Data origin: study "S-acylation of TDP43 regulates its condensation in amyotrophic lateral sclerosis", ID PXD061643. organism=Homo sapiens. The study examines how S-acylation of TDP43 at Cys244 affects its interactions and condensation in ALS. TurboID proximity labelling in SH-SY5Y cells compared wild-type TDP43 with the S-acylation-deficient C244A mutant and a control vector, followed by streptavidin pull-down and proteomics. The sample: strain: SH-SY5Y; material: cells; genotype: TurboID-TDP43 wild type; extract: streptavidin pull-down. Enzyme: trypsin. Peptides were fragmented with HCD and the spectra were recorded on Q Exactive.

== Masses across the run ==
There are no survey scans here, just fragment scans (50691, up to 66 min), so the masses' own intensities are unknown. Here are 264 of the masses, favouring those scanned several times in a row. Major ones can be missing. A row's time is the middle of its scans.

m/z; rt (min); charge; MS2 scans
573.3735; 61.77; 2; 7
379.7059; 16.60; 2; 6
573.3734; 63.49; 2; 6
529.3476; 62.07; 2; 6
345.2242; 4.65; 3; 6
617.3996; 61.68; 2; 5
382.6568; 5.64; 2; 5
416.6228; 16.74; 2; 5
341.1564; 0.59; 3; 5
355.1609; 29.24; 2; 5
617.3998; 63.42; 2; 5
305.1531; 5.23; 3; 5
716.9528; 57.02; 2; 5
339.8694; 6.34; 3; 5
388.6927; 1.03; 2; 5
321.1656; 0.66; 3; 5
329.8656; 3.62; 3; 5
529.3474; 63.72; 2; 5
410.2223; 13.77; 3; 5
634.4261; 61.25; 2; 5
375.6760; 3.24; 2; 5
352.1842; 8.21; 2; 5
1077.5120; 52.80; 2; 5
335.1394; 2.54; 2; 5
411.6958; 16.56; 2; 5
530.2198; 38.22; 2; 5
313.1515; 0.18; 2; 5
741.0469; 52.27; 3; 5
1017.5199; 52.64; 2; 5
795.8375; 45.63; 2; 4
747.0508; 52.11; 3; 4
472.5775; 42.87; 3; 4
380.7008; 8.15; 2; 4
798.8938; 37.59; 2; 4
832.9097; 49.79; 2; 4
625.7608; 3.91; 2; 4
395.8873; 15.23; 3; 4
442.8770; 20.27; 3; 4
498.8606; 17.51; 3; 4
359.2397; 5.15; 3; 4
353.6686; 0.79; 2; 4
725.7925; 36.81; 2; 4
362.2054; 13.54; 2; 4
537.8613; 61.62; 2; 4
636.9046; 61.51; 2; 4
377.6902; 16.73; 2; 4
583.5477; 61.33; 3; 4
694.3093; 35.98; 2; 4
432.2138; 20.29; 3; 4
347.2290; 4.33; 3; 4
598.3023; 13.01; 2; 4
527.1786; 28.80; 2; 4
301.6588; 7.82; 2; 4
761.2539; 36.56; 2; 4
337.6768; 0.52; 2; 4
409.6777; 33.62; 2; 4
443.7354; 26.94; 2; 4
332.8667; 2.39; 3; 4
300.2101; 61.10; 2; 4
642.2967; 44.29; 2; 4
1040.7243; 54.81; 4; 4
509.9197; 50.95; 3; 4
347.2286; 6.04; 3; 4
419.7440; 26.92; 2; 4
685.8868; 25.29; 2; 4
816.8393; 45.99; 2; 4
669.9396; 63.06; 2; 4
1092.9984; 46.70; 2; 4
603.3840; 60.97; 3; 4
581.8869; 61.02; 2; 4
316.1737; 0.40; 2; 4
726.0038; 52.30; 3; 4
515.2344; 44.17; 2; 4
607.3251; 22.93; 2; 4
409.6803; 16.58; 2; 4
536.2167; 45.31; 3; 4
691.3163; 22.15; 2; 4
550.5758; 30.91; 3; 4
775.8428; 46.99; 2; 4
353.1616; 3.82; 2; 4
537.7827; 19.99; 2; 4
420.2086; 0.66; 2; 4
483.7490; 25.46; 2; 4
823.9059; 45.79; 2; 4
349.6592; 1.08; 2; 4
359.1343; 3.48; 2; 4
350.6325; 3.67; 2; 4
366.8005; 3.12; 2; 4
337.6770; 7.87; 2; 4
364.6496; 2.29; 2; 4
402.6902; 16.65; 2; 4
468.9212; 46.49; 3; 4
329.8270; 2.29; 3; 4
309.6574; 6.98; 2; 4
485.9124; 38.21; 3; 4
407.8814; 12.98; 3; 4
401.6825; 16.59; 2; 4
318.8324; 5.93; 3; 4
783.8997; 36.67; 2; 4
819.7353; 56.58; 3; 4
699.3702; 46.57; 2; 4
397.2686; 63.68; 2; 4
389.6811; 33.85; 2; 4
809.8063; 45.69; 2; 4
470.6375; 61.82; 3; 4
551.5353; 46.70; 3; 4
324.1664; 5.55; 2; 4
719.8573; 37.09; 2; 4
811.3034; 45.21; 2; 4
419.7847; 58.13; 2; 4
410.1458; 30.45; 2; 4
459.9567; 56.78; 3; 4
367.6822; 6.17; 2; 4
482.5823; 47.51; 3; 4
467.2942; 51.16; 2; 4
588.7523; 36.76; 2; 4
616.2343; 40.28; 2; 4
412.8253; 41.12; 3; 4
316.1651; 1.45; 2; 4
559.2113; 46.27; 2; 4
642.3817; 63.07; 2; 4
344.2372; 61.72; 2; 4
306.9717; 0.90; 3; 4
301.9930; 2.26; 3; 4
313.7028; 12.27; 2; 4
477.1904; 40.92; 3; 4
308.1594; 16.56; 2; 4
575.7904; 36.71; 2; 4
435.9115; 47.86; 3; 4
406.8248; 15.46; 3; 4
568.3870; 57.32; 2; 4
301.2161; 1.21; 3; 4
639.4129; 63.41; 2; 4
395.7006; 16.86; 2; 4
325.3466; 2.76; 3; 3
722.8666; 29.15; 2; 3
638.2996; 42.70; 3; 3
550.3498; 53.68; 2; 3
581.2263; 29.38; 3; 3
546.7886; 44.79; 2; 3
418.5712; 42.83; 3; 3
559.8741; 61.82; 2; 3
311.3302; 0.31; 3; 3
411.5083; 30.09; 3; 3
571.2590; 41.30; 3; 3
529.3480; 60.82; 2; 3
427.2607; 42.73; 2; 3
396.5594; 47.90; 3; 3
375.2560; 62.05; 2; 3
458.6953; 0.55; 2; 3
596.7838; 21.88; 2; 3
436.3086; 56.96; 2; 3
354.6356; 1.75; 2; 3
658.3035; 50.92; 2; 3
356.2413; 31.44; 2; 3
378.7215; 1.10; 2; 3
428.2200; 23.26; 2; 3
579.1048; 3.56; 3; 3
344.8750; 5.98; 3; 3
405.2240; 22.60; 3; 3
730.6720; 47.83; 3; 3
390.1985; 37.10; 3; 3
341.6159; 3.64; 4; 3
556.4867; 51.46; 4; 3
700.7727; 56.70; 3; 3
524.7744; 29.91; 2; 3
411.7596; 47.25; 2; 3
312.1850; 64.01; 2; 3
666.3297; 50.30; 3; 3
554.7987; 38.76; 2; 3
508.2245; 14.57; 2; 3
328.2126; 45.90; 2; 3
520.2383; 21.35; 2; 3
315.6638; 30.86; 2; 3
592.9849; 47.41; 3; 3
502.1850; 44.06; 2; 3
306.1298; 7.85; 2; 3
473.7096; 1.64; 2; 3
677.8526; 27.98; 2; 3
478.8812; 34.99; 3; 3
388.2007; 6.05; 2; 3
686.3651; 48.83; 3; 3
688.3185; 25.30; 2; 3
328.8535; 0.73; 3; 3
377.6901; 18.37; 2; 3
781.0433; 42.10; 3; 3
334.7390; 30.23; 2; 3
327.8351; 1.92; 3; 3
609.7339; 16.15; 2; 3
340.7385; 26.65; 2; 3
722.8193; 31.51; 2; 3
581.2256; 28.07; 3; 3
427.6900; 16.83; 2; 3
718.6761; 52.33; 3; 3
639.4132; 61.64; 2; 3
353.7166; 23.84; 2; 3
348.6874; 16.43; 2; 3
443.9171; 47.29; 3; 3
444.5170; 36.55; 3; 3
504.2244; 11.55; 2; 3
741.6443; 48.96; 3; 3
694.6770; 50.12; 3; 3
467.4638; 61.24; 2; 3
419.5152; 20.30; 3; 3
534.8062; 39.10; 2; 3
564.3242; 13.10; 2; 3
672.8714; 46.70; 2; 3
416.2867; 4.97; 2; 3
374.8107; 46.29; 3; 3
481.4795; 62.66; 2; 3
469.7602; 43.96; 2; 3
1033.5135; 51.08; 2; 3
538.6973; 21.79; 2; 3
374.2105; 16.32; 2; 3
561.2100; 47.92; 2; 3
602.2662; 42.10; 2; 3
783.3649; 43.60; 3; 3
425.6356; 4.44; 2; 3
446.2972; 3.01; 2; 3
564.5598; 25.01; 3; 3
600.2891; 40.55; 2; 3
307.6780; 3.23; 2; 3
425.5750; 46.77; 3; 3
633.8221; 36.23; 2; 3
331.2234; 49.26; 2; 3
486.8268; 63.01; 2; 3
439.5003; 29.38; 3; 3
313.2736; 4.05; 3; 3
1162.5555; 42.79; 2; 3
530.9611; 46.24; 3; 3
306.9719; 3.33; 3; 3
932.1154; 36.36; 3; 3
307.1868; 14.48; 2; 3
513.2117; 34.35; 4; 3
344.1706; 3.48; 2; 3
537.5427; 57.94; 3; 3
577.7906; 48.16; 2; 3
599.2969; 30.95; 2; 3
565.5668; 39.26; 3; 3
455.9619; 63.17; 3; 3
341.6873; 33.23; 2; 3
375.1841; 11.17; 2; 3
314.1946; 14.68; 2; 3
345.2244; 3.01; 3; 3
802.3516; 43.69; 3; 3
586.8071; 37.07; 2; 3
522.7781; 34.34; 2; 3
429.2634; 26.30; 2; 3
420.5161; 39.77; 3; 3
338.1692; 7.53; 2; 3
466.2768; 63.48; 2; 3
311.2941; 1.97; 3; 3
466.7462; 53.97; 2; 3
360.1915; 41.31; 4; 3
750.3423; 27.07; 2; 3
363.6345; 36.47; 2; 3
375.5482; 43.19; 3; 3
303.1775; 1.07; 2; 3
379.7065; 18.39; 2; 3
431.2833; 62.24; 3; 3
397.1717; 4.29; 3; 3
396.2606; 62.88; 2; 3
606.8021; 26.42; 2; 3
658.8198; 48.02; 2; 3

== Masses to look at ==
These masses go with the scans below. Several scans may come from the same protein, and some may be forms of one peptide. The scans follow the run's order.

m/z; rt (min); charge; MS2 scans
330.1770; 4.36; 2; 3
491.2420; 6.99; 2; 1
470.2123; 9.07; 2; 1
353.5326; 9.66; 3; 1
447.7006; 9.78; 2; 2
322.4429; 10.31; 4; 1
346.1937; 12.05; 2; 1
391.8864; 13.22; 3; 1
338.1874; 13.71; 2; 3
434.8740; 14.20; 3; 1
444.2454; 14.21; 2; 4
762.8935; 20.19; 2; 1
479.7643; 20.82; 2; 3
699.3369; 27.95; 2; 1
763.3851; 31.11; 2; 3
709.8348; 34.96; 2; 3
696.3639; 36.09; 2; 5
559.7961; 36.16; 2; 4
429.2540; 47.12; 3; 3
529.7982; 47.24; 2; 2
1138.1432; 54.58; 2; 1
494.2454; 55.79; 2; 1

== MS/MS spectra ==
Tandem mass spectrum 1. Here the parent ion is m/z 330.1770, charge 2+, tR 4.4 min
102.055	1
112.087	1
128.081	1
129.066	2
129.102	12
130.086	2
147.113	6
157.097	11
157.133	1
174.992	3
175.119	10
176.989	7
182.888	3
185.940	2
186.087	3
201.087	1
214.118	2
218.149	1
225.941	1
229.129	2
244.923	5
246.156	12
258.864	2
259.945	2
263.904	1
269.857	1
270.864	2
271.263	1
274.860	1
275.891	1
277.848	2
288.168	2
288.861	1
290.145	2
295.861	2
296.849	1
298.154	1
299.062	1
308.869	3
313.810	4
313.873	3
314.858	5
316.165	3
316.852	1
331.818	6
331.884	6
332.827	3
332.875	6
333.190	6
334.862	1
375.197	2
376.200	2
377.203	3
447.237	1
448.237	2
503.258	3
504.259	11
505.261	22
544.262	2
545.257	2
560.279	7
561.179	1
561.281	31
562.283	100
Interpreted peaks: {"imm E": 102.055, "imm R-NH3": 112.087, "a2+": 129.102, "b2+": 157.097, "y1+": 175.119, "b3+": 214.118, "y2-NH3+": 229.129, "y2+": 246.156, "y3+": 375.197, "y5+": 503.258, "y6+": 560.279}
Peptide call: VGGAEAR
Estimated confidence: 98%

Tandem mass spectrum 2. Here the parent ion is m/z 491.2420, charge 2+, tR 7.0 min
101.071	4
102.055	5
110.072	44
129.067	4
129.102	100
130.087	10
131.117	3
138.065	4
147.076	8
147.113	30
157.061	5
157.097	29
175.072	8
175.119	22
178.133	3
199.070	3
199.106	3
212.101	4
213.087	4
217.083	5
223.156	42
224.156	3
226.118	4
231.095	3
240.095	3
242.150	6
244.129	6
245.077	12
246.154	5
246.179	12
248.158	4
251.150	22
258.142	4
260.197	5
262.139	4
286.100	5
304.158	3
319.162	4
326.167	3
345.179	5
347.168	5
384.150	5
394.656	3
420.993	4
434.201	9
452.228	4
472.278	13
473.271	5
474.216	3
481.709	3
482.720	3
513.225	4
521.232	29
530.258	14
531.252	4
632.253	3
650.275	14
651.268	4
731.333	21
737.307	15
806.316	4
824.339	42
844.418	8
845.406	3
Interpreted peaks: {"imm H": 110.072, "y1-H2O+": 129.102, "y1-NH3+": 130.087, "y1+": 147.113, "a2+": 223.156, "y2-H2O+": 244.129, "b2+": 251.150, "y2+": 262.139, "y3+": 319.162, "internal PNGD": 384.150, "b4+": 452.228, "y5+": 530.258, "y7+": 731.333, "y8+": 844.418}
Peptide call: HISNPNGDK
Estimated confidence: 99%

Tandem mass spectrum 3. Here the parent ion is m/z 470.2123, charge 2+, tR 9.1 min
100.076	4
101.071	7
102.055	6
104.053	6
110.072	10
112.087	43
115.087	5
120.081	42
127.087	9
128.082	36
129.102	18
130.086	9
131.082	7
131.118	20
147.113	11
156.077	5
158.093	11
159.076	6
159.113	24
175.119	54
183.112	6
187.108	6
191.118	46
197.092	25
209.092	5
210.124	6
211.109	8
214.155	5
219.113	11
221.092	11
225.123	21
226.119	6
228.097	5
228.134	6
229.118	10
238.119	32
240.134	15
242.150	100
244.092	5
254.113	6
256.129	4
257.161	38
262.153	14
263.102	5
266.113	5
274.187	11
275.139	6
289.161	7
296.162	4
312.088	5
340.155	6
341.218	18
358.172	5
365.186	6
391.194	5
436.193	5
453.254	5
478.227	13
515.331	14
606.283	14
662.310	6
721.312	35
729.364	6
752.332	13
Interpreted peaks: {"imm Q": 101.071, "imm E": 102.055, "imm R-NH3": 112.087, "imm F": 120.081, "y1-NH3+": 158.093, "y1+": 175.119, "a2+": 191.118, "b2+": 219.113, "y2+": 262.153, "y3+": 391.194, "y4+": 478.227, "y5+": 606.283, "y6+": 721.312}
Peptide call: AFDQSESR
Estimated confidence: 99%

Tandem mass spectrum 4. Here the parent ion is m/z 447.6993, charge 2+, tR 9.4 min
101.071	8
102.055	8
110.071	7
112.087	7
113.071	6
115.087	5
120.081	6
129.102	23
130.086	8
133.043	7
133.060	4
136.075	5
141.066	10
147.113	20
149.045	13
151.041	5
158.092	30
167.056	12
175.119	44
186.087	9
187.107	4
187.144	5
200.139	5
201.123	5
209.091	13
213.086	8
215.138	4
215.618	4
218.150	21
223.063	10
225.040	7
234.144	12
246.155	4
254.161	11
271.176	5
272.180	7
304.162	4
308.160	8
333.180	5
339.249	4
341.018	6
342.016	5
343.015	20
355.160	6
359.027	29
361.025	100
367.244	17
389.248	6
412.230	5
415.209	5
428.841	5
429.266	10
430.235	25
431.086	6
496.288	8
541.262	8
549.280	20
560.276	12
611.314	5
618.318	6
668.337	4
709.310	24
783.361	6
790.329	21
Interpreted peaks: {"imm R-NH3": 112.087, "imm C(cam)": 133.043, "a2+": 158.092, "y1+": 175.119, "b2+": 186.087, "y2-NH3+": 271.176, "y5++": 355.160, "y3+": 389.248, "y4+": 549.280, "y5+": 709.310}
Peptide call: NAC[Carbamidomethyl]C[Carbamidomethyl]TLR
Estimated confidence: 95%

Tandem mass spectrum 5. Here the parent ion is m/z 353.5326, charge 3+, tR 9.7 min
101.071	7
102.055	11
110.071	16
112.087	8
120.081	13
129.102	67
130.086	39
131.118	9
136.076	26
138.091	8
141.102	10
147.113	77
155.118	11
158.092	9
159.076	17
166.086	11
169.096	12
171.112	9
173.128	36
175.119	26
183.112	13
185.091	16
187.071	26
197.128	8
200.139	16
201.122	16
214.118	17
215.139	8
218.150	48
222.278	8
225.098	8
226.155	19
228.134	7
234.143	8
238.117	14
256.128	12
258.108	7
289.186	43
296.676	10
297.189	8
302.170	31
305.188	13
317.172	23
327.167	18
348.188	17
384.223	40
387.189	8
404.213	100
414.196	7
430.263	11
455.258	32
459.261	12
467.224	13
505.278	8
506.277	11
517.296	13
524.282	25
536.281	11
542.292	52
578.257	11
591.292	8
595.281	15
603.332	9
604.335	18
Interpreted peaks: {"y1-H2O+": 129.102, "y1-NH3+": 130.086, "y1+": 147.113, "internal SA": 159.076, "internal PS": 185.091, "internal DA": 187.071, "y2-H2O+": 200.139, "y2-NH3+": 201.122, "y2+": 218.150, "b2+": 226.155, "b5++": 228.134, "internal PSA-H2O": 238.117, "internal PSA": 256.128, "internal DAA": 258.108, "y3+": 289.186, "internal PSAA": 327.167, "b4+": 384.223, "y4-NH3+": 387.189, "y4+": 404.213, "internal PSAAS": 414.196, "b5+": 455.258, "y5+": 517.296, "b6-H2O+": 524.282, "b6+": 542.292, "y6+": 604.335}
Peptide call: KPSAASIDAAK
Estimated confidence: 99%

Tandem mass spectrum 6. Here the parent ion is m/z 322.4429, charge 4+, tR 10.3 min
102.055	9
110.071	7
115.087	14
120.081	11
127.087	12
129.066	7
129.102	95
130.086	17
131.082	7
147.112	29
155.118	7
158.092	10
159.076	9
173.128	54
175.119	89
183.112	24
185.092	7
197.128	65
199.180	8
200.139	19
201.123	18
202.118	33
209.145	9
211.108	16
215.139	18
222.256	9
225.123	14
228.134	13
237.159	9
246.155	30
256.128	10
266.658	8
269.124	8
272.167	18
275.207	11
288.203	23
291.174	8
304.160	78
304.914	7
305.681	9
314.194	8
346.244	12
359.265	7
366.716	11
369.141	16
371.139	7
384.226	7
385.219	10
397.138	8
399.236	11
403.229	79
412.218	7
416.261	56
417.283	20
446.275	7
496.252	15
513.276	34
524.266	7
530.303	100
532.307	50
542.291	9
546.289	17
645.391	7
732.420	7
Interpreted peaks: {"y1-H2O+": 129.102, "y1-NH3+": 130.086, "y1+": 147.112, "y4++": 209.145, "y5++": 266.658, "y2+": 275.207, "y6-H2O++": 314.194, "y3+": 346.244, "y7++": 366.716, "y4+": 417.283, "y5+": 532.307, "y6+": 645.391, "y7+": 732.420}
Peptide call: VKPSAASIDAAKK via the M+1 peak
Estimated confidence: 90%

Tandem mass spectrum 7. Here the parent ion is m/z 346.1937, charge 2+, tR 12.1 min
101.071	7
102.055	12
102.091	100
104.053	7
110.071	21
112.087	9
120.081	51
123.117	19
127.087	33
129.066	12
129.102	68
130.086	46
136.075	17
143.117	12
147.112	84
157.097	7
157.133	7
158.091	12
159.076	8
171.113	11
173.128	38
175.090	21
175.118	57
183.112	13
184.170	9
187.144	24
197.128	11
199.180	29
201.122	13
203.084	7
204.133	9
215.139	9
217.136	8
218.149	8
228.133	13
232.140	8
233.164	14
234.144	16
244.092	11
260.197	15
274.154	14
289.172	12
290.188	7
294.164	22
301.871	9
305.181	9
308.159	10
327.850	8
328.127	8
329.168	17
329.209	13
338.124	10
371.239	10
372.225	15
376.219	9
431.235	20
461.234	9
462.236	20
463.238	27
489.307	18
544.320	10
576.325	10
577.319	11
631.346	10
Interpreted peaks: {"imm M": 104.053, "y1-H2O+": 129.102, "y1-NH3+": 130.086, "y1+": 147.112, "a2+": 175.090, "b2+": 203.084, "y2+": 234.144, "y3+": 305.181, "y4+": 376.219, "y5+": 489.307}
Peptide call: AMLAASK
Estimated confidence: 99%

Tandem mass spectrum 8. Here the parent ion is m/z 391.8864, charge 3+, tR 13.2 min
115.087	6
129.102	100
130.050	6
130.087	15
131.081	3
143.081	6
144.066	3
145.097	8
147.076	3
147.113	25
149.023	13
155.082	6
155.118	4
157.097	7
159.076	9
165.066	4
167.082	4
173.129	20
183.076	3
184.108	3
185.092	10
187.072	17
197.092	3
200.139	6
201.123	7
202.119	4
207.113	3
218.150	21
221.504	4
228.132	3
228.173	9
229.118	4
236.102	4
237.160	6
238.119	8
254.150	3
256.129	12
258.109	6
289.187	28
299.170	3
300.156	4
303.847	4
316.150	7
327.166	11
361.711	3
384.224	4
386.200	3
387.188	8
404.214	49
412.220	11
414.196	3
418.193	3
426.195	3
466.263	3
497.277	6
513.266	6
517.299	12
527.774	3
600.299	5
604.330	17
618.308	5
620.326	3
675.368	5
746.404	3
Compared with scan 5, the neutral mass is about 115.06 Da heavier. Shared peaks include scan 5's y1+, y2+, y3+, y4+, y5+ and y6+.
Interpreted peaks: {"y1-H2O+": 129.102, "y1-NH3+": 130.087, "y3++": 145.097, "y1+": 147.113, "y2-H2O+": 200.139, "y2-NH3+": 201.123, "y2+": 218.150, "b2+": 228.173, "internal DAA": 258.109, "y3+": 289.187, "internal IDA": 300.156, "internal SID": 316.150, "y4-H2O+": 386.200, "y4-NH3+": 387.188, "y4+": 404.214, "y5+": 517.299, "y6+": 604.330, "y7+": 675.368, "y8+": 746.404}
Peptide call: VKP[Oxidation]SAASIDAAK
Estimated confidence: 70%
Also possible: something else 30%

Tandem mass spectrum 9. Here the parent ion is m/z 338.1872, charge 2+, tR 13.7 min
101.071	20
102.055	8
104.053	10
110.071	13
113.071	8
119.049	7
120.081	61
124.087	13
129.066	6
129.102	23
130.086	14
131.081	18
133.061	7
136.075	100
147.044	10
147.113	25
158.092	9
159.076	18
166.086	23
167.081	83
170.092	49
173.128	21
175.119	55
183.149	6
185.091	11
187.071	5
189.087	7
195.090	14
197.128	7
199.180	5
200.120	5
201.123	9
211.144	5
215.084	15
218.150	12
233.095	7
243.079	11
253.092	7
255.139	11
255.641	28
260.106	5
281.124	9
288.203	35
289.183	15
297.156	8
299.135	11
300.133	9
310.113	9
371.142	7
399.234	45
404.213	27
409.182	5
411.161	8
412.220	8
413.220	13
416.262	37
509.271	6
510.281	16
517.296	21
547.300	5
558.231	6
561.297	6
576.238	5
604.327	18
Against scan 5, the neutral mass is about 383.22 Da lighter. Shared peaks include scan 5's y1+, y2+, y3+, y4+, y5+ and y6+. Moved by the same mass: that scan's b6+ to 159.076 (b2+ here).
Interpreted peaks: {"y1-H2O+": 129.102, "y1-NH3+": 130.086, "a2+": 131.081, "y1+": 147.113, "b2+": 159.076, "y2-NH3+": 201.123, "y2+": 218.150, "y3+": 289.183, "y4+": 404.213, "y5+": 517.296, "y6+": 604.327}
Peptide call: ASIDAAK
Estimated confidence: 99%

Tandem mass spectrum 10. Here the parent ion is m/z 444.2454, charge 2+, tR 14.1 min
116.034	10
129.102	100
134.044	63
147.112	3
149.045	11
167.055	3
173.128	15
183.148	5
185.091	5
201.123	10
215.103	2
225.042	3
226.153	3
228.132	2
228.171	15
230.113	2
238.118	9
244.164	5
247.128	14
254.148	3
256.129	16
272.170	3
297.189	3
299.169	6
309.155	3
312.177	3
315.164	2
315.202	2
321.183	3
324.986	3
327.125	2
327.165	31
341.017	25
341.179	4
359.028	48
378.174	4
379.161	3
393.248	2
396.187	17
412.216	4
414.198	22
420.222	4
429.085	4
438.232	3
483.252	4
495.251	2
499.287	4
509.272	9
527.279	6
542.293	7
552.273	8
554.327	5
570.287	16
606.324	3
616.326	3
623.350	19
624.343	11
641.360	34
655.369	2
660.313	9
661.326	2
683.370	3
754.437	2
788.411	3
Interpreted peaks: {"y1-H2O+": 116.034, "y1+": 134.044, "b2+": 228.171, "internal SAA": 230.113, "internal PSA-H2O": 238.118, "y2+": 247.128, "internal PSA": 256.129, "b7-H2O++": 312.177, "b7++": 321.183, "internal PSAA": 327.165, "internal PSAAS": 414.198, "internal PSAASI": 527.279, "b6+": 554.327, "b7-H2O+": 623.350, "b7+": 641.360, "y7+": 660.313, "b8+": 754.437, "y8+": 788.411}
Peptide call: VKPSAASID
Estimated confidence: 95%

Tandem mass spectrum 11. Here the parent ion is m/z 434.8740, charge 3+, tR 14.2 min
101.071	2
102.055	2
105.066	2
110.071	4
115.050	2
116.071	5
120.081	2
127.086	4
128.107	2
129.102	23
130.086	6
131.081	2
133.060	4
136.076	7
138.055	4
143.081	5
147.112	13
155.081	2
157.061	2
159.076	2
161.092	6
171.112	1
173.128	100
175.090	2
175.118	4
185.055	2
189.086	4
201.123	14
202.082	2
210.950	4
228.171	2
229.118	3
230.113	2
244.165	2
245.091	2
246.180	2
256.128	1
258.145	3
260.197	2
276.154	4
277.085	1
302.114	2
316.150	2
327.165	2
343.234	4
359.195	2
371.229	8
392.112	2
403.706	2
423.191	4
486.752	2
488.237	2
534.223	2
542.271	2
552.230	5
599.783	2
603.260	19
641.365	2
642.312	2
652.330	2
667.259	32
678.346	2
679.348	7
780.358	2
Interpreted peaks: {"imm Q": 101.071, "imm E": 102.055, "imm H": 110.071, "y1-H2O+": 129.102, "y1-NH3+": 130.086, "y1+": 147.112, "b2-NH3+": 185.055, "b2+": 202.082, "y2+": 260.197, "y3-NH3+": 371.229, "y8++": 486.752, "y9-H2O++": 542.271, "y10-NH3++": 599.783}
Peptide call: SNESHC[Carbamidomethyl]SLQIK
Estimated confidence: 90%

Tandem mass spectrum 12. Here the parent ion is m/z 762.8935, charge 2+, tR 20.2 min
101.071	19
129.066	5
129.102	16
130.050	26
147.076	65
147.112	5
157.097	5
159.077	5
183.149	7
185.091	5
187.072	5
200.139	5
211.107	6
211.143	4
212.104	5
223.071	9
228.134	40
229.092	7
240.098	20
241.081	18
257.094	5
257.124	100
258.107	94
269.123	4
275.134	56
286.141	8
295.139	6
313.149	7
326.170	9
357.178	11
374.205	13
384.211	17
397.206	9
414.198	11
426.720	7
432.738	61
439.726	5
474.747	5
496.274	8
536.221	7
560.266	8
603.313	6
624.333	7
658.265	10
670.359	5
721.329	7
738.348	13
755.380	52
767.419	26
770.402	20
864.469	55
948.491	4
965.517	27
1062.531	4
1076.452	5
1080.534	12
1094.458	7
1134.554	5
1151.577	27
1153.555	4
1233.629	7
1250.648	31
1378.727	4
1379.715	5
Interpreted peaks: {"imm Q": 101.071, "y1-H2O+": 129.066, "internal GV-CO": 129.102, "y1-NH3+": 130.050, "y1+": 147.076, "internal GV": 157.097, "internal DA-CO": 159.077, "internal PL-CO": 183.149, "internal DA": 187.072, "b2+": 200.139, "internal PL": 211.143, "internal NP": 212.104, "internal VQ": 228.134, "internal NN": 229.092, "y2-H2O+": 257.124, "y2-NH3+": 258.107, "internal GNP": 269.123, "y2+": 275.134, "internal DAV": 286.141, "internal PLD": 326.170, "y3-NH3+": 357.178, "y3+": 374.205, "internal PLDA": 397.206, "internal DAVQ": 414.198, "b9++": 426.720, "b10-NH3++": 474.747, "internal PLDAV": 496.274, "y5+": 560.266, "internal PLDAVQ": 624.333, "b8-NH3+": 738.348, "b8+": 755.380, "y7+": 770.402, "b10-NH3+": 948.491, "b10+": 965.517, "b11-H2O+": 1062.531, "b11+": 1080.534, "b12-NH3+": 1134.554, "b12+": 1151.577, "b13-NH3+": 1233.629, "b13+": 1250.648}
Peptide call: KAGVNNGNPLDAVQQ
Estimated confidence: 99%

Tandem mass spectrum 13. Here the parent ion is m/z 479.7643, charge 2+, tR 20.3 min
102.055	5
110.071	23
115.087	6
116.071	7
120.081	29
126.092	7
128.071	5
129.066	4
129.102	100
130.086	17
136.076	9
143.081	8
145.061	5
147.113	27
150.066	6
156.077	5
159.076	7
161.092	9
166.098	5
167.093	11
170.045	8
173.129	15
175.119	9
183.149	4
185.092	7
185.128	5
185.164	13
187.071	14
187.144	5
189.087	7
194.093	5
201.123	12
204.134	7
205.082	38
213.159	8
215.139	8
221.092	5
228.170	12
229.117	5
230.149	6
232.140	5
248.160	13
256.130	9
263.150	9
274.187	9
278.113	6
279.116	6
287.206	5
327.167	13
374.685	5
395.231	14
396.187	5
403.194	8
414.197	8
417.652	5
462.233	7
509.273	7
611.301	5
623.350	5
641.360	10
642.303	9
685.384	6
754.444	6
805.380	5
Against scan 10, the neutral mass is about 71.04 Da heavier. Shared peaks include scan 10's b2+, b7+ and b8+. Moved by the same mass: scan 10's y1+ to 205.082 (y2+ here).
Interpreted peaks: {"y2-H2O+": 187.071, "y2+": 205.082, "b2+": 228.170, "b4-NH3+": 395.231, "b7-H2O+": 623.350, "b7+": 641.360, "b8+": 754.444}
Peptide call: VKPSAASIDA
Estimated confidence: 55%
Also possible: something else 45%

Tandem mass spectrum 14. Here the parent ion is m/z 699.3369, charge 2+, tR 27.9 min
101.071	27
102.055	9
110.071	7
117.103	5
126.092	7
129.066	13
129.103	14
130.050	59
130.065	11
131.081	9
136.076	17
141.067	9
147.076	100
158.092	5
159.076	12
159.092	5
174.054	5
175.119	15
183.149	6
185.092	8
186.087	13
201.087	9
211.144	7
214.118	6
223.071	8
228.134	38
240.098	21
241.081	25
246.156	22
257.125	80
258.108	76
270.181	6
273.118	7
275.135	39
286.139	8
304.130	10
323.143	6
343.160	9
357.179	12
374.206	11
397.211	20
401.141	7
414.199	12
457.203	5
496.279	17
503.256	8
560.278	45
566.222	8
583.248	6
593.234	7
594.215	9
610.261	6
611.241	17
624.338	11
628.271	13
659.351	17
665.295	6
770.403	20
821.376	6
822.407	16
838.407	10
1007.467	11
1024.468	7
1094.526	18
Relative to scan 12, the neutral mass is about 127.11 Da lighter. Recurring here: scan 12's y1+, y2+, y3+ and y7+. Moved by the same mass: that scan's b8+ to 628.271 (b7+ here), b10+ to 838.407 (b9+ here), b12+ to 1024.468 (b11+ here).
Interpreted peaks: {"a2+": 101.071, "b2+": 129.066, "y1-NH3+": 130.050, "y1+": 147.076, "internal PL-CO": 183.149, "internal PL": 211.144, "b3+": 228.134, "y2-H2O+": 257.125, "y2-NH3+": 258.108, "y2+": 275.135, "internal DAV": 286.139, "b4+": 343.160, "y3-NH3+": 357.179, "y3+": 374.206, "internal PLDA": 397.211, "internal N[Deamidated]NGN": 401.141, "internal DAVQ": 414.199, "b5+": 457.203, "internal PLDAV": 496.279, "b7-H2O+": 610.261, "b7-NH3+": 611.241, "internal PLDAVQ": 624.338, "b7+": 628.271, "y7+": 770.403, "b9-NH3+": 821.376, "b9+": 838.407, "b11+": 1024.468}
Peptide call: AGVN[Deamidated]NGNPLDAVQQ
Estimated confidence: 55%
Also possible: AGVNN[Deamidated]GNPLDAVQQ 40%

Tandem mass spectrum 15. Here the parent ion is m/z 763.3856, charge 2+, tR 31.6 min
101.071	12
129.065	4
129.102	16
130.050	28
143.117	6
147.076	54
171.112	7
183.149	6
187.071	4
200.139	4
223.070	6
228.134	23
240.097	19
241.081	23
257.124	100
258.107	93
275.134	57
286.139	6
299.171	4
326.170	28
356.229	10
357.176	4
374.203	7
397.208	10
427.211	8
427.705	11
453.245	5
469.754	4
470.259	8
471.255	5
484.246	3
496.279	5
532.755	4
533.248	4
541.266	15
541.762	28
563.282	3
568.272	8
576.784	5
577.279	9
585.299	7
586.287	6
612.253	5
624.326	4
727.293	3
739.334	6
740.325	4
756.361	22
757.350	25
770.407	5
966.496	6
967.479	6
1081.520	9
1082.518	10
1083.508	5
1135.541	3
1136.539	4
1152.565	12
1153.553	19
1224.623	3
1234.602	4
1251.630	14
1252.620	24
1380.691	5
Compared with scan 12, this peptide measures about 0.98 Da heavier. Recurring here: that scan's b2+, y1+, y2+, y3+ and y7+. Shifted by that mass, divided by the ion's charge: scan 12's b8+ to 756.361, b9++ to 427.211, b10+ to 966.496, b11+ to 1081.520, b12+ to 1152.565.
Interpreted peaks: {"imm Q": 101.071, "y1-H2O+": 129.065, "y1-NH3+": 130.050, "internal AV-CO": 143.117, "y1+": 147.076, "internal AV": 171.112, "internal DA": 187.071, "b2+": 200.139, "internal VQ": 228.134, "y2-H2O+": 257.124, "y2-NH3+": 258.107, "y2+": 275.134, "internal DAV": 286.139, "internal AVQ": 299.171, "internal PLD": 326.170, "b4+": 356.229, "y3-NH3+": 357.176, "y3+": 374.203, "internal PLDA": 397.208, "b9++": 427.211, "b5-H2O+": 453.245, "b5+": 471.255, "internal PLDAV": 496.279, "b11-NH3++": 532.755, "b11++": 541.266, "b6-NH3+": 568.272, "b12++": 576.784, "b6+": 585.299, "b8-NH3+": 739.334, "b8+": 756.361, "y7+": 770.407, "b10+": 966.496, "b11+": 1081.520, "b11+ 13C": 1082.518, "b12-NH3+": 1135.541, "b12-NH3+ 13C": 1136.539, "b12+": 1152.565, "b13-NH3+": 1234.602, "b13+": 1251.630}
Peptide call: KAGVN[Deamidated]NGNPLDAVQQ
Estimated confidence: 70%
Also possible: KAGVNN[Deamidated]GNPLDAVQQ 25%

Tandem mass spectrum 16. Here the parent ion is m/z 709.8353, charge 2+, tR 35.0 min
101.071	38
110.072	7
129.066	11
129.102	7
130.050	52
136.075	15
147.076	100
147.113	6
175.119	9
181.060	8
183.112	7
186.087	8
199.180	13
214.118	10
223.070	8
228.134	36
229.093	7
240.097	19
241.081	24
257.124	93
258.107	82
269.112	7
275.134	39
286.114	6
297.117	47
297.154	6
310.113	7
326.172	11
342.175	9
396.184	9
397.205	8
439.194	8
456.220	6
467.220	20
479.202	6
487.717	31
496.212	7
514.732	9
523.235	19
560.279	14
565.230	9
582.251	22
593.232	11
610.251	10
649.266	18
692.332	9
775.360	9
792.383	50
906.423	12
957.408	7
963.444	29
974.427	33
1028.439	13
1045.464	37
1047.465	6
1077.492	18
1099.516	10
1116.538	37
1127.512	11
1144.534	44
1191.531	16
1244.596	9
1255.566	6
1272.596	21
Relative to scan 12, this peptide measures about 106.12 Da lighter. Recurring here: scan 12's y1+ and y2+. Shifted by that mass: scan 12's b11+ to 974.427 (b10+ here), b12+ to 1045.464 (b11+ here), b13+ to 1144.534 (b12+ here).
Interpreted peaks: {"a2+": 101.071, "b2+": 129.066, "y1-NH3+": 130.050, "y1+": 147.076, "internal VN": 214.118, "b3+": 228.134, "internal NN": 229.093, "y2-H2O+": 257.124, "y2-NH3+": 258.107, "y2+": 275.134, "internal NNG": 286.114, "b4+": 342.175, "b5-NH3+": 439.194, "b5+": 456.220, "b6-NH3+": 496.212, "y5+": 582.251, "b7-NH3+": 610.251, "y7-NH3+": 775.360, "y7+": 792.383, "y8+": 906.423, "b10-NH3+": 957.408, "y9+": 963.444, "b10+": 974.427, "b11-NH3+": 1028.439, "b11+": 1045.464, "y10+": 1077.492, "a12+": 1116.538, "b12-NH3+": 1127.512, "b12+": 1144.534, "y11+": 1191.531, "a13+": 1244.596, "b13-NH3+": 1255.566, "b13+": 1272.596}
Peptide call: AGVNNGNPLDAVQQ with a sodium ion in place of a proton (+21.982 Da); the site is not settled
Estimated confidence: 90%

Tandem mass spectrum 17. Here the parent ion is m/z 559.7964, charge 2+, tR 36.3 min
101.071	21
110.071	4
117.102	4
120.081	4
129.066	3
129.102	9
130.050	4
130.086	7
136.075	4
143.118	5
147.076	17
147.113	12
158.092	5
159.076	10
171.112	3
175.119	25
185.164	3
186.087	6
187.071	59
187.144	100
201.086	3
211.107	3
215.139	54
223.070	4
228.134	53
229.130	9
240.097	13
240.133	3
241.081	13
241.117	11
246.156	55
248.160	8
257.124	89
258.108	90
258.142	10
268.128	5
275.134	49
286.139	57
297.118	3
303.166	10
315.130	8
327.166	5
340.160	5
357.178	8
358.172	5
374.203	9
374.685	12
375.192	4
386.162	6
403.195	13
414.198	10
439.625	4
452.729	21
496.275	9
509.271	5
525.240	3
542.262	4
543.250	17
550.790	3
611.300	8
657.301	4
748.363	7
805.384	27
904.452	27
Interpreted peaks: {"imm H": 110.071, "imm F": 120.081, "y1-H2O+": 129.102, "y1-NH3+": 130.086, "y1+": 147.113, "a2+": 187.144, "b2+": 215.139, "y2+": 248.160, "y6++": 374.685, "y7++": 403.195, "y8++": 452.729, "y4+": 496.275, "y9++": 509.271, "precursor-H2O++": 550.790, "y5+": 611.300, "y6+": 748.363, "y7+": 805.384, "y8+": 904.452}
Peptide call: TLVGHDTFTK
Estimated confidence: 99%

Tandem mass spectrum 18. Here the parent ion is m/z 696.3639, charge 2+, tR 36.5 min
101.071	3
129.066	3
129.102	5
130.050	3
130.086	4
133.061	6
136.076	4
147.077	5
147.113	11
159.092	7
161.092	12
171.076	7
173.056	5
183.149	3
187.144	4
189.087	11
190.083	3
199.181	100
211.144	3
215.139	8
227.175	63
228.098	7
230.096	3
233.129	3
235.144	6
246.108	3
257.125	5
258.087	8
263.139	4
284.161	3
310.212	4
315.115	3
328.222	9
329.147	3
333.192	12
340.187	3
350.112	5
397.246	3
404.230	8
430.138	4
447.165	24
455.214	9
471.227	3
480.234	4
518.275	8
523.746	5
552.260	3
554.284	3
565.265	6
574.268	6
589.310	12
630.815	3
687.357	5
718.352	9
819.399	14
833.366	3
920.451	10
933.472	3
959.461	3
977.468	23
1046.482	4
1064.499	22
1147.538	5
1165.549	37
Interpreted peaks: {"y1-H2O+": 129.102, "y1-NH3+": 130.086, "y1+": 147.113, "imm W": 159.092, "internal TS-CO": 161.092, "internal TS-H2O": 171.076, "internal LT-CO": 187.144, "internal TS": 189.087, "a2+": 199.181, "internal LT": 215.139, "b2+": 227.175, "internal TSG-H2O": 228.098, "internal TSG": 246.108, "internal ANA": 257.125, "b3-H2O+": 310.212, "b3+": 328.222, "y2+": 333.192, "b4-H2O+": 397.246, "y3+": 404.230, "y9-H2O++": 480.234, "y4+": 518.275, "y10-H2O++": 523.746, "y11-H2O++": 574.268, "y5+": 589.310, "y12-H2O++": 630.815, "precursor-H2O++": 687.357, "y6+": 718.352, "y7+": 819.399, "y8+": 920.451, "y9-H2O+": 959.461, "y9+": 977.468, "y10-H2O+": 1046.482, "y10+": 1064.499, "y11-H2O+": 1147.538, "y11+": 1165.549}
Peptide call: LLTSGTTEANAWK
Estimated confidence: 99%

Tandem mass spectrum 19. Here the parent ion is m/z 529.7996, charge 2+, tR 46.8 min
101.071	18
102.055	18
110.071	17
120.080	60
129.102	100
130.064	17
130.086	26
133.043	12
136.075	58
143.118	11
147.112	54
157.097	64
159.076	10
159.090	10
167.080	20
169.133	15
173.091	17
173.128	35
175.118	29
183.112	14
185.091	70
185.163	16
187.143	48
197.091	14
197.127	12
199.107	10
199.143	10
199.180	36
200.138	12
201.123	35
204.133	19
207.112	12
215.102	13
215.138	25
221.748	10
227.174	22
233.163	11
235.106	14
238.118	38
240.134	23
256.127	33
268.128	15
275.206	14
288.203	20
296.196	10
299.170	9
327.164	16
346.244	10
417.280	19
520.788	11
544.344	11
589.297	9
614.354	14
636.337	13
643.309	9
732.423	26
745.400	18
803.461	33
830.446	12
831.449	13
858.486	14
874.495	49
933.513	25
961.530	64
Interpreted peaks: {"y1-H2O+": 129.102, "y1-NH3+": 130.086, "y1+": 147.112, "a2+": 157.097, "b2-H2O+": 167.080, "b2+": 185.091, "b3-H2O+": 238.118, "b3+": 256.127, "y2+": 275.206, "a4+": 299.170, "b4+": 327.164, "y3+": 346.244, "y4+": 417.280, "precursor-H2O++": 520.788, "y7+": 732.423, "y8+": 803.461, "y9+": 874.495, "y10+": 961.530}
Peptide call: PSAASIDAAKK
Estimated confidence: 90%

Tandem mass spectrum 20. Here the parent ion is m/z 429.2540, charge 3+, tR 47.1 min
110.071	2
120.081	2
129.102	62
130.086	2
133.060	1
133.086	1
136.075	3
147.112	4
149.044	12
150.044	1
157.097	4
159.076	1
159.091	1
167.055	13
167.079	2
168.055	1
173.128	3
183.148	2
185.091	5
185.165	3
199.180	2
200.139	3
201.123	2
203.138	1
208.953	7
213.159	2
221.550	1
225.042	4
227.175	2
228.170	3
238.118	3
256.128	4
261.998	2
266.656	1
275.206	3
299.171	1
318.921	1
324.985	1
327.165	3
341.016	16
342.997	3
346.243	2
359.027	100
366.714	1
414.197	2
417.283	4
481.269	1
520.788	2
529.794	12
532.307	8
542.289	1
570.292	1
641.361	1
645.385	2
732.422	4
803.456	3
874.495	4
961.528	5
Against scan 19, this peptide measures about 227.16 Da heavier. Recurring here: that scan's y1+, y2+, y3+, y4+, y7+, y8+, y9+ and y10+.
Interpreted peaks: {"y1-H2O+": 129.102, "y1-NH3+": 130.086, "y1+": 147.112, "b2+": 228.170, "y5++": 266.656, "y2+": 275.206, "y3+": 346.243, "y7++": 366.714, "y4+": 417.283, "y10++": 481.269, "y11-H2O++": 520.788, "y11++": 529.794, "y5+": 532.307, "b7+": 641.361, "y6+": 645.385, "y7+": 732.422, "y8+": 803.456, "y9+": 874.495, "y10+": 961.528}
Peptide call: VKPSAASIDAAKK
Estimated confidence: 99%

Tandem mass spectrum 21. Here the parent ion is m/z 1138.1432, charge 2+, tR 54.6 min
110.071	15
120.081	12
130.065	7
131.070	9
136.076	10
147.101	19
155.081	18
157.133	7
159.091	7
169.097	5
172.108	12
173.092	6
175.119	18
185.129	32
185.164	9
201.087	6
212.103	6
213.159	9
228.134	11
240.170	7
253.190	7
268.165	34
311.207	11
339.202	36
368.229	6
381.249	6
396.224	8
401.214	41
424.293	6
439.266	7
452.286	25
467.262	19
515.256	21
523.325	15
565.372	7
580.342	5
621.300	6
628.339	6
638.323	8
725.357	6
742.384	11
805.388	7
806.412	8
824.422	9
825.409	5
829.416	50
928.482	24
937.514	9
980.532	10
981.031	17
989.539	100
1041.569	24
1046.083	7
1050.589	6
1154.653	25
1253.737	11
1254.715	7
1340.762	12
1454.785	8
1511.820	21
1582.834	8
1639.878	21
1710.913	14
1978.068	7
Interpreted peaks: {"internal PG": 155.081, "a2+": 157.133, "y1+": 175.119, "b2+": 185.129, "internal VL-CO": 185.164, "internal NP": 212.103, "internal VL": 213.159, "internal NL": 228.134, "internal IPG": 268.165, "internal AIPG": 339.202, "internal IPGL": 381.249, "internal PGLAG": 396.224, "y3+": 401.214, "a5+": 424.293, "b5+": 452.286, "internal PGLAGA": 467.262, "y4+": 515.256, "b6+": 565.372, "y5+": 628.339, "y6-NH3+": 725.357, "y6+": 742.384, "y7+": 829.416, "y8+": 928.482, "y20-H2O++": 980.532, "y20-NH3++": 981.031, "y20++": 989.539, "y9+": 1041.569, "y21++": 1046.083, "y10+": 1154.653, "y12+": 1340.762, "y13+": 1454.785, "y14+": 1511.820, "y16+": 1639.878, "y17+": 1710.913, "y20+": 1978.068}
Peptide call: IAIPGLAGAGNSVLLVSNLNPER
Estimated confidence: 99%

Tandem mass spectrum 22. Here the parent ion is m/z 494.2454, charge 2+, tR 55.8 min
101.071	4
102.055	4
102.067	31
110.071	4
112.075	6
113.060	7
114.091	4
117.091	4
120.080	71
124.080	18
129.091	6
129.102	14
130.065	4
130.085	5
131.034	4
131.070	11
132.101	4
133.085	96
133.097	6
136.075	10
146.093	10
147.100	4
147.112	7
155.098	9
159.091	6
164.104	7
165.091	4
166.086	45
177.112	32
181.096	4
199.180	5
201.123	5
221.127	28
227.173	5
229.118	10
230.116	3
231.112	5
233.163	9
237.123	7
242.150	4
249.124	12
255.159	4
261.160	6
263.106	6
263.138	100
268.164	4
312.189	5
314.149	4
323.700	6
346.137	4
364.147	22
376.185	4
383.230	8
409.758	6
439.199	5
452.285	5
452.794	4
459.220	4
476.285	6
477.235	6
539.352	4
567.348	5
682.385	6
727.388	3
Interpreted peaks: {"imm F": 120.080, "y1+": 166.086, "a2+": 221.127, "b2-H2O+": 231.112, "b2+": 249.124, "y2+": 263.138, "b3-H2O+": 346.137, "b3+": 364.147, "internal FDL": 376.185, "b4-H2O+": 459.220, "b4+": 477.235}
Peptide call: TFDLFTPF
Estimated confidence: 95%

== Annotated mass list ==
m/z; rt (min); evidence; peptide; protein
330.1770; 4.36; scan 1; VGGAEAR; Streptavidin (P22629) of Streptomyces avidinii, a contaminant
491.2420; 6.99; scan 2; HISNPNGDK; ARPC2
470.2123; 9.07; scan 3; AFDQSESR; PLRG1
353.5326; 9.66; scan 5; KPSAASIDAAK; Streptavidin (P22629) of Streptomyces avidinii, a contaminant
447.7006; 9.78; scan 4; NAC[Carbamidomethyl]C[Carbamidomethyl]TLR; PTBP1 (or a close relative)
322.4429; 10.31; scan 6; VKPSAASIDAAKK via the M+1 peak; Streptavidin (P22629) of Streptomyces avidinii, a contaminant
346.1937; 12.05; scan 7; AMLAASK; SFSWAP
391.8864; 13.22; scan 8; VKP[Oxidation]SAASIDAAK (uncertain); Streptavidin (P22629) of Streptomyces avidinii, a contaminant, if the peptide is right
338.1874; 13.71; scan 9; ASIDAAK; Streptavidin (P22629) of Streptomyces avidinii, a contaminant
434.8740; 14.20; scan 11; SNESHC[Carbamidomethyl]SLQIK; CMTR1
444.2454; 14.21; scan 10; VKPSAASID; Streptavidin (P22629) of Streptomyces avidinii, a contaminant
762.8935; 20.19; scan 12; KAGVNNGNPLDAVQQ; Streptavidin (P22629) of Streptomyces avidinii, a contaminant
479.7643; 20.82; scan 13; VKPSAASIDA (uncertain); Streptavidin (P22629) of Streptomyces avidinii, a contaminant, if the peptide is right
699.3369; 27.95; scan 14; AGVN[Deamidated]NGNPLDAVQQ (site uncertain); Streptavidin (P22629) of Streptomyces avidinii, a contaminant
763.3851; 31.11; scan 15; KAGVN[Deamidated]NGNPLDAVQQ (site uncertain); Streptavidin (P22629) of Streptomyces avidinii, a contaminant
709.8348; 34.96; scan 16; AGVNNGNPLDAVQQ + a sodium ion in place of a proton (+21.982 Da) (site open); Streptavidin (P22629) of Streptomyces avidinii, a contaminant
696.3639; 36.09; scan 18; LLTSGTTEANAWK; Streptavidin (P22629) of Streptomyces avidinii, a contaminant
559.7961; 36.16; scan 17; TLVGHDTFTK; Streptavidin (P22629) of Streptomyces avidinii, a contaminant
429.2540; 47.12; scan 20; VKPSAASIDAAKK; Streptavidin (P22629) of Streptomyces avidinii, a contaminant
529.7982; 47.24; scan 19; PSAASIDAAKK; Streptavidin (P22629) of Streptomyces avidinii, a contaminant
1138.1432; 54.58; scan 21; IAIPGLAGAGNSVLLVSNLNPER; PTBP1
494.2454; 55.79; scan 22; TFDLFTPF; CMTR1

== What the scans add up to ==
- Scans 1, 5, 6, 9, 10, 12, 14, 15, 16, 17, 18, 19 and 20: 10 peptides of Streptavidin (P22629, Streptomyces avidinii), a common contaminant. These scans cover residues 121-127, 133-145 and 147-183 of its 183 residues. Scans 8 and 13 may belong here too.
- Scans 4 and 21: 2 peptides of Polypyrimidine tract-binding protein 1 (PTBP1, P26599). These scans cover residues 248-254 and 352-374 of its 557 residues. 1 of the peptides could also come from a close relative.
- Scans 11 and 22: 2 peptides of Cap-specific mRNA (nucleoside-2'-O-)-methyltransferase 1 (CMTR1, Q8N1G2). These scans cover residues 405-412 and 499-509 of its 835 residues.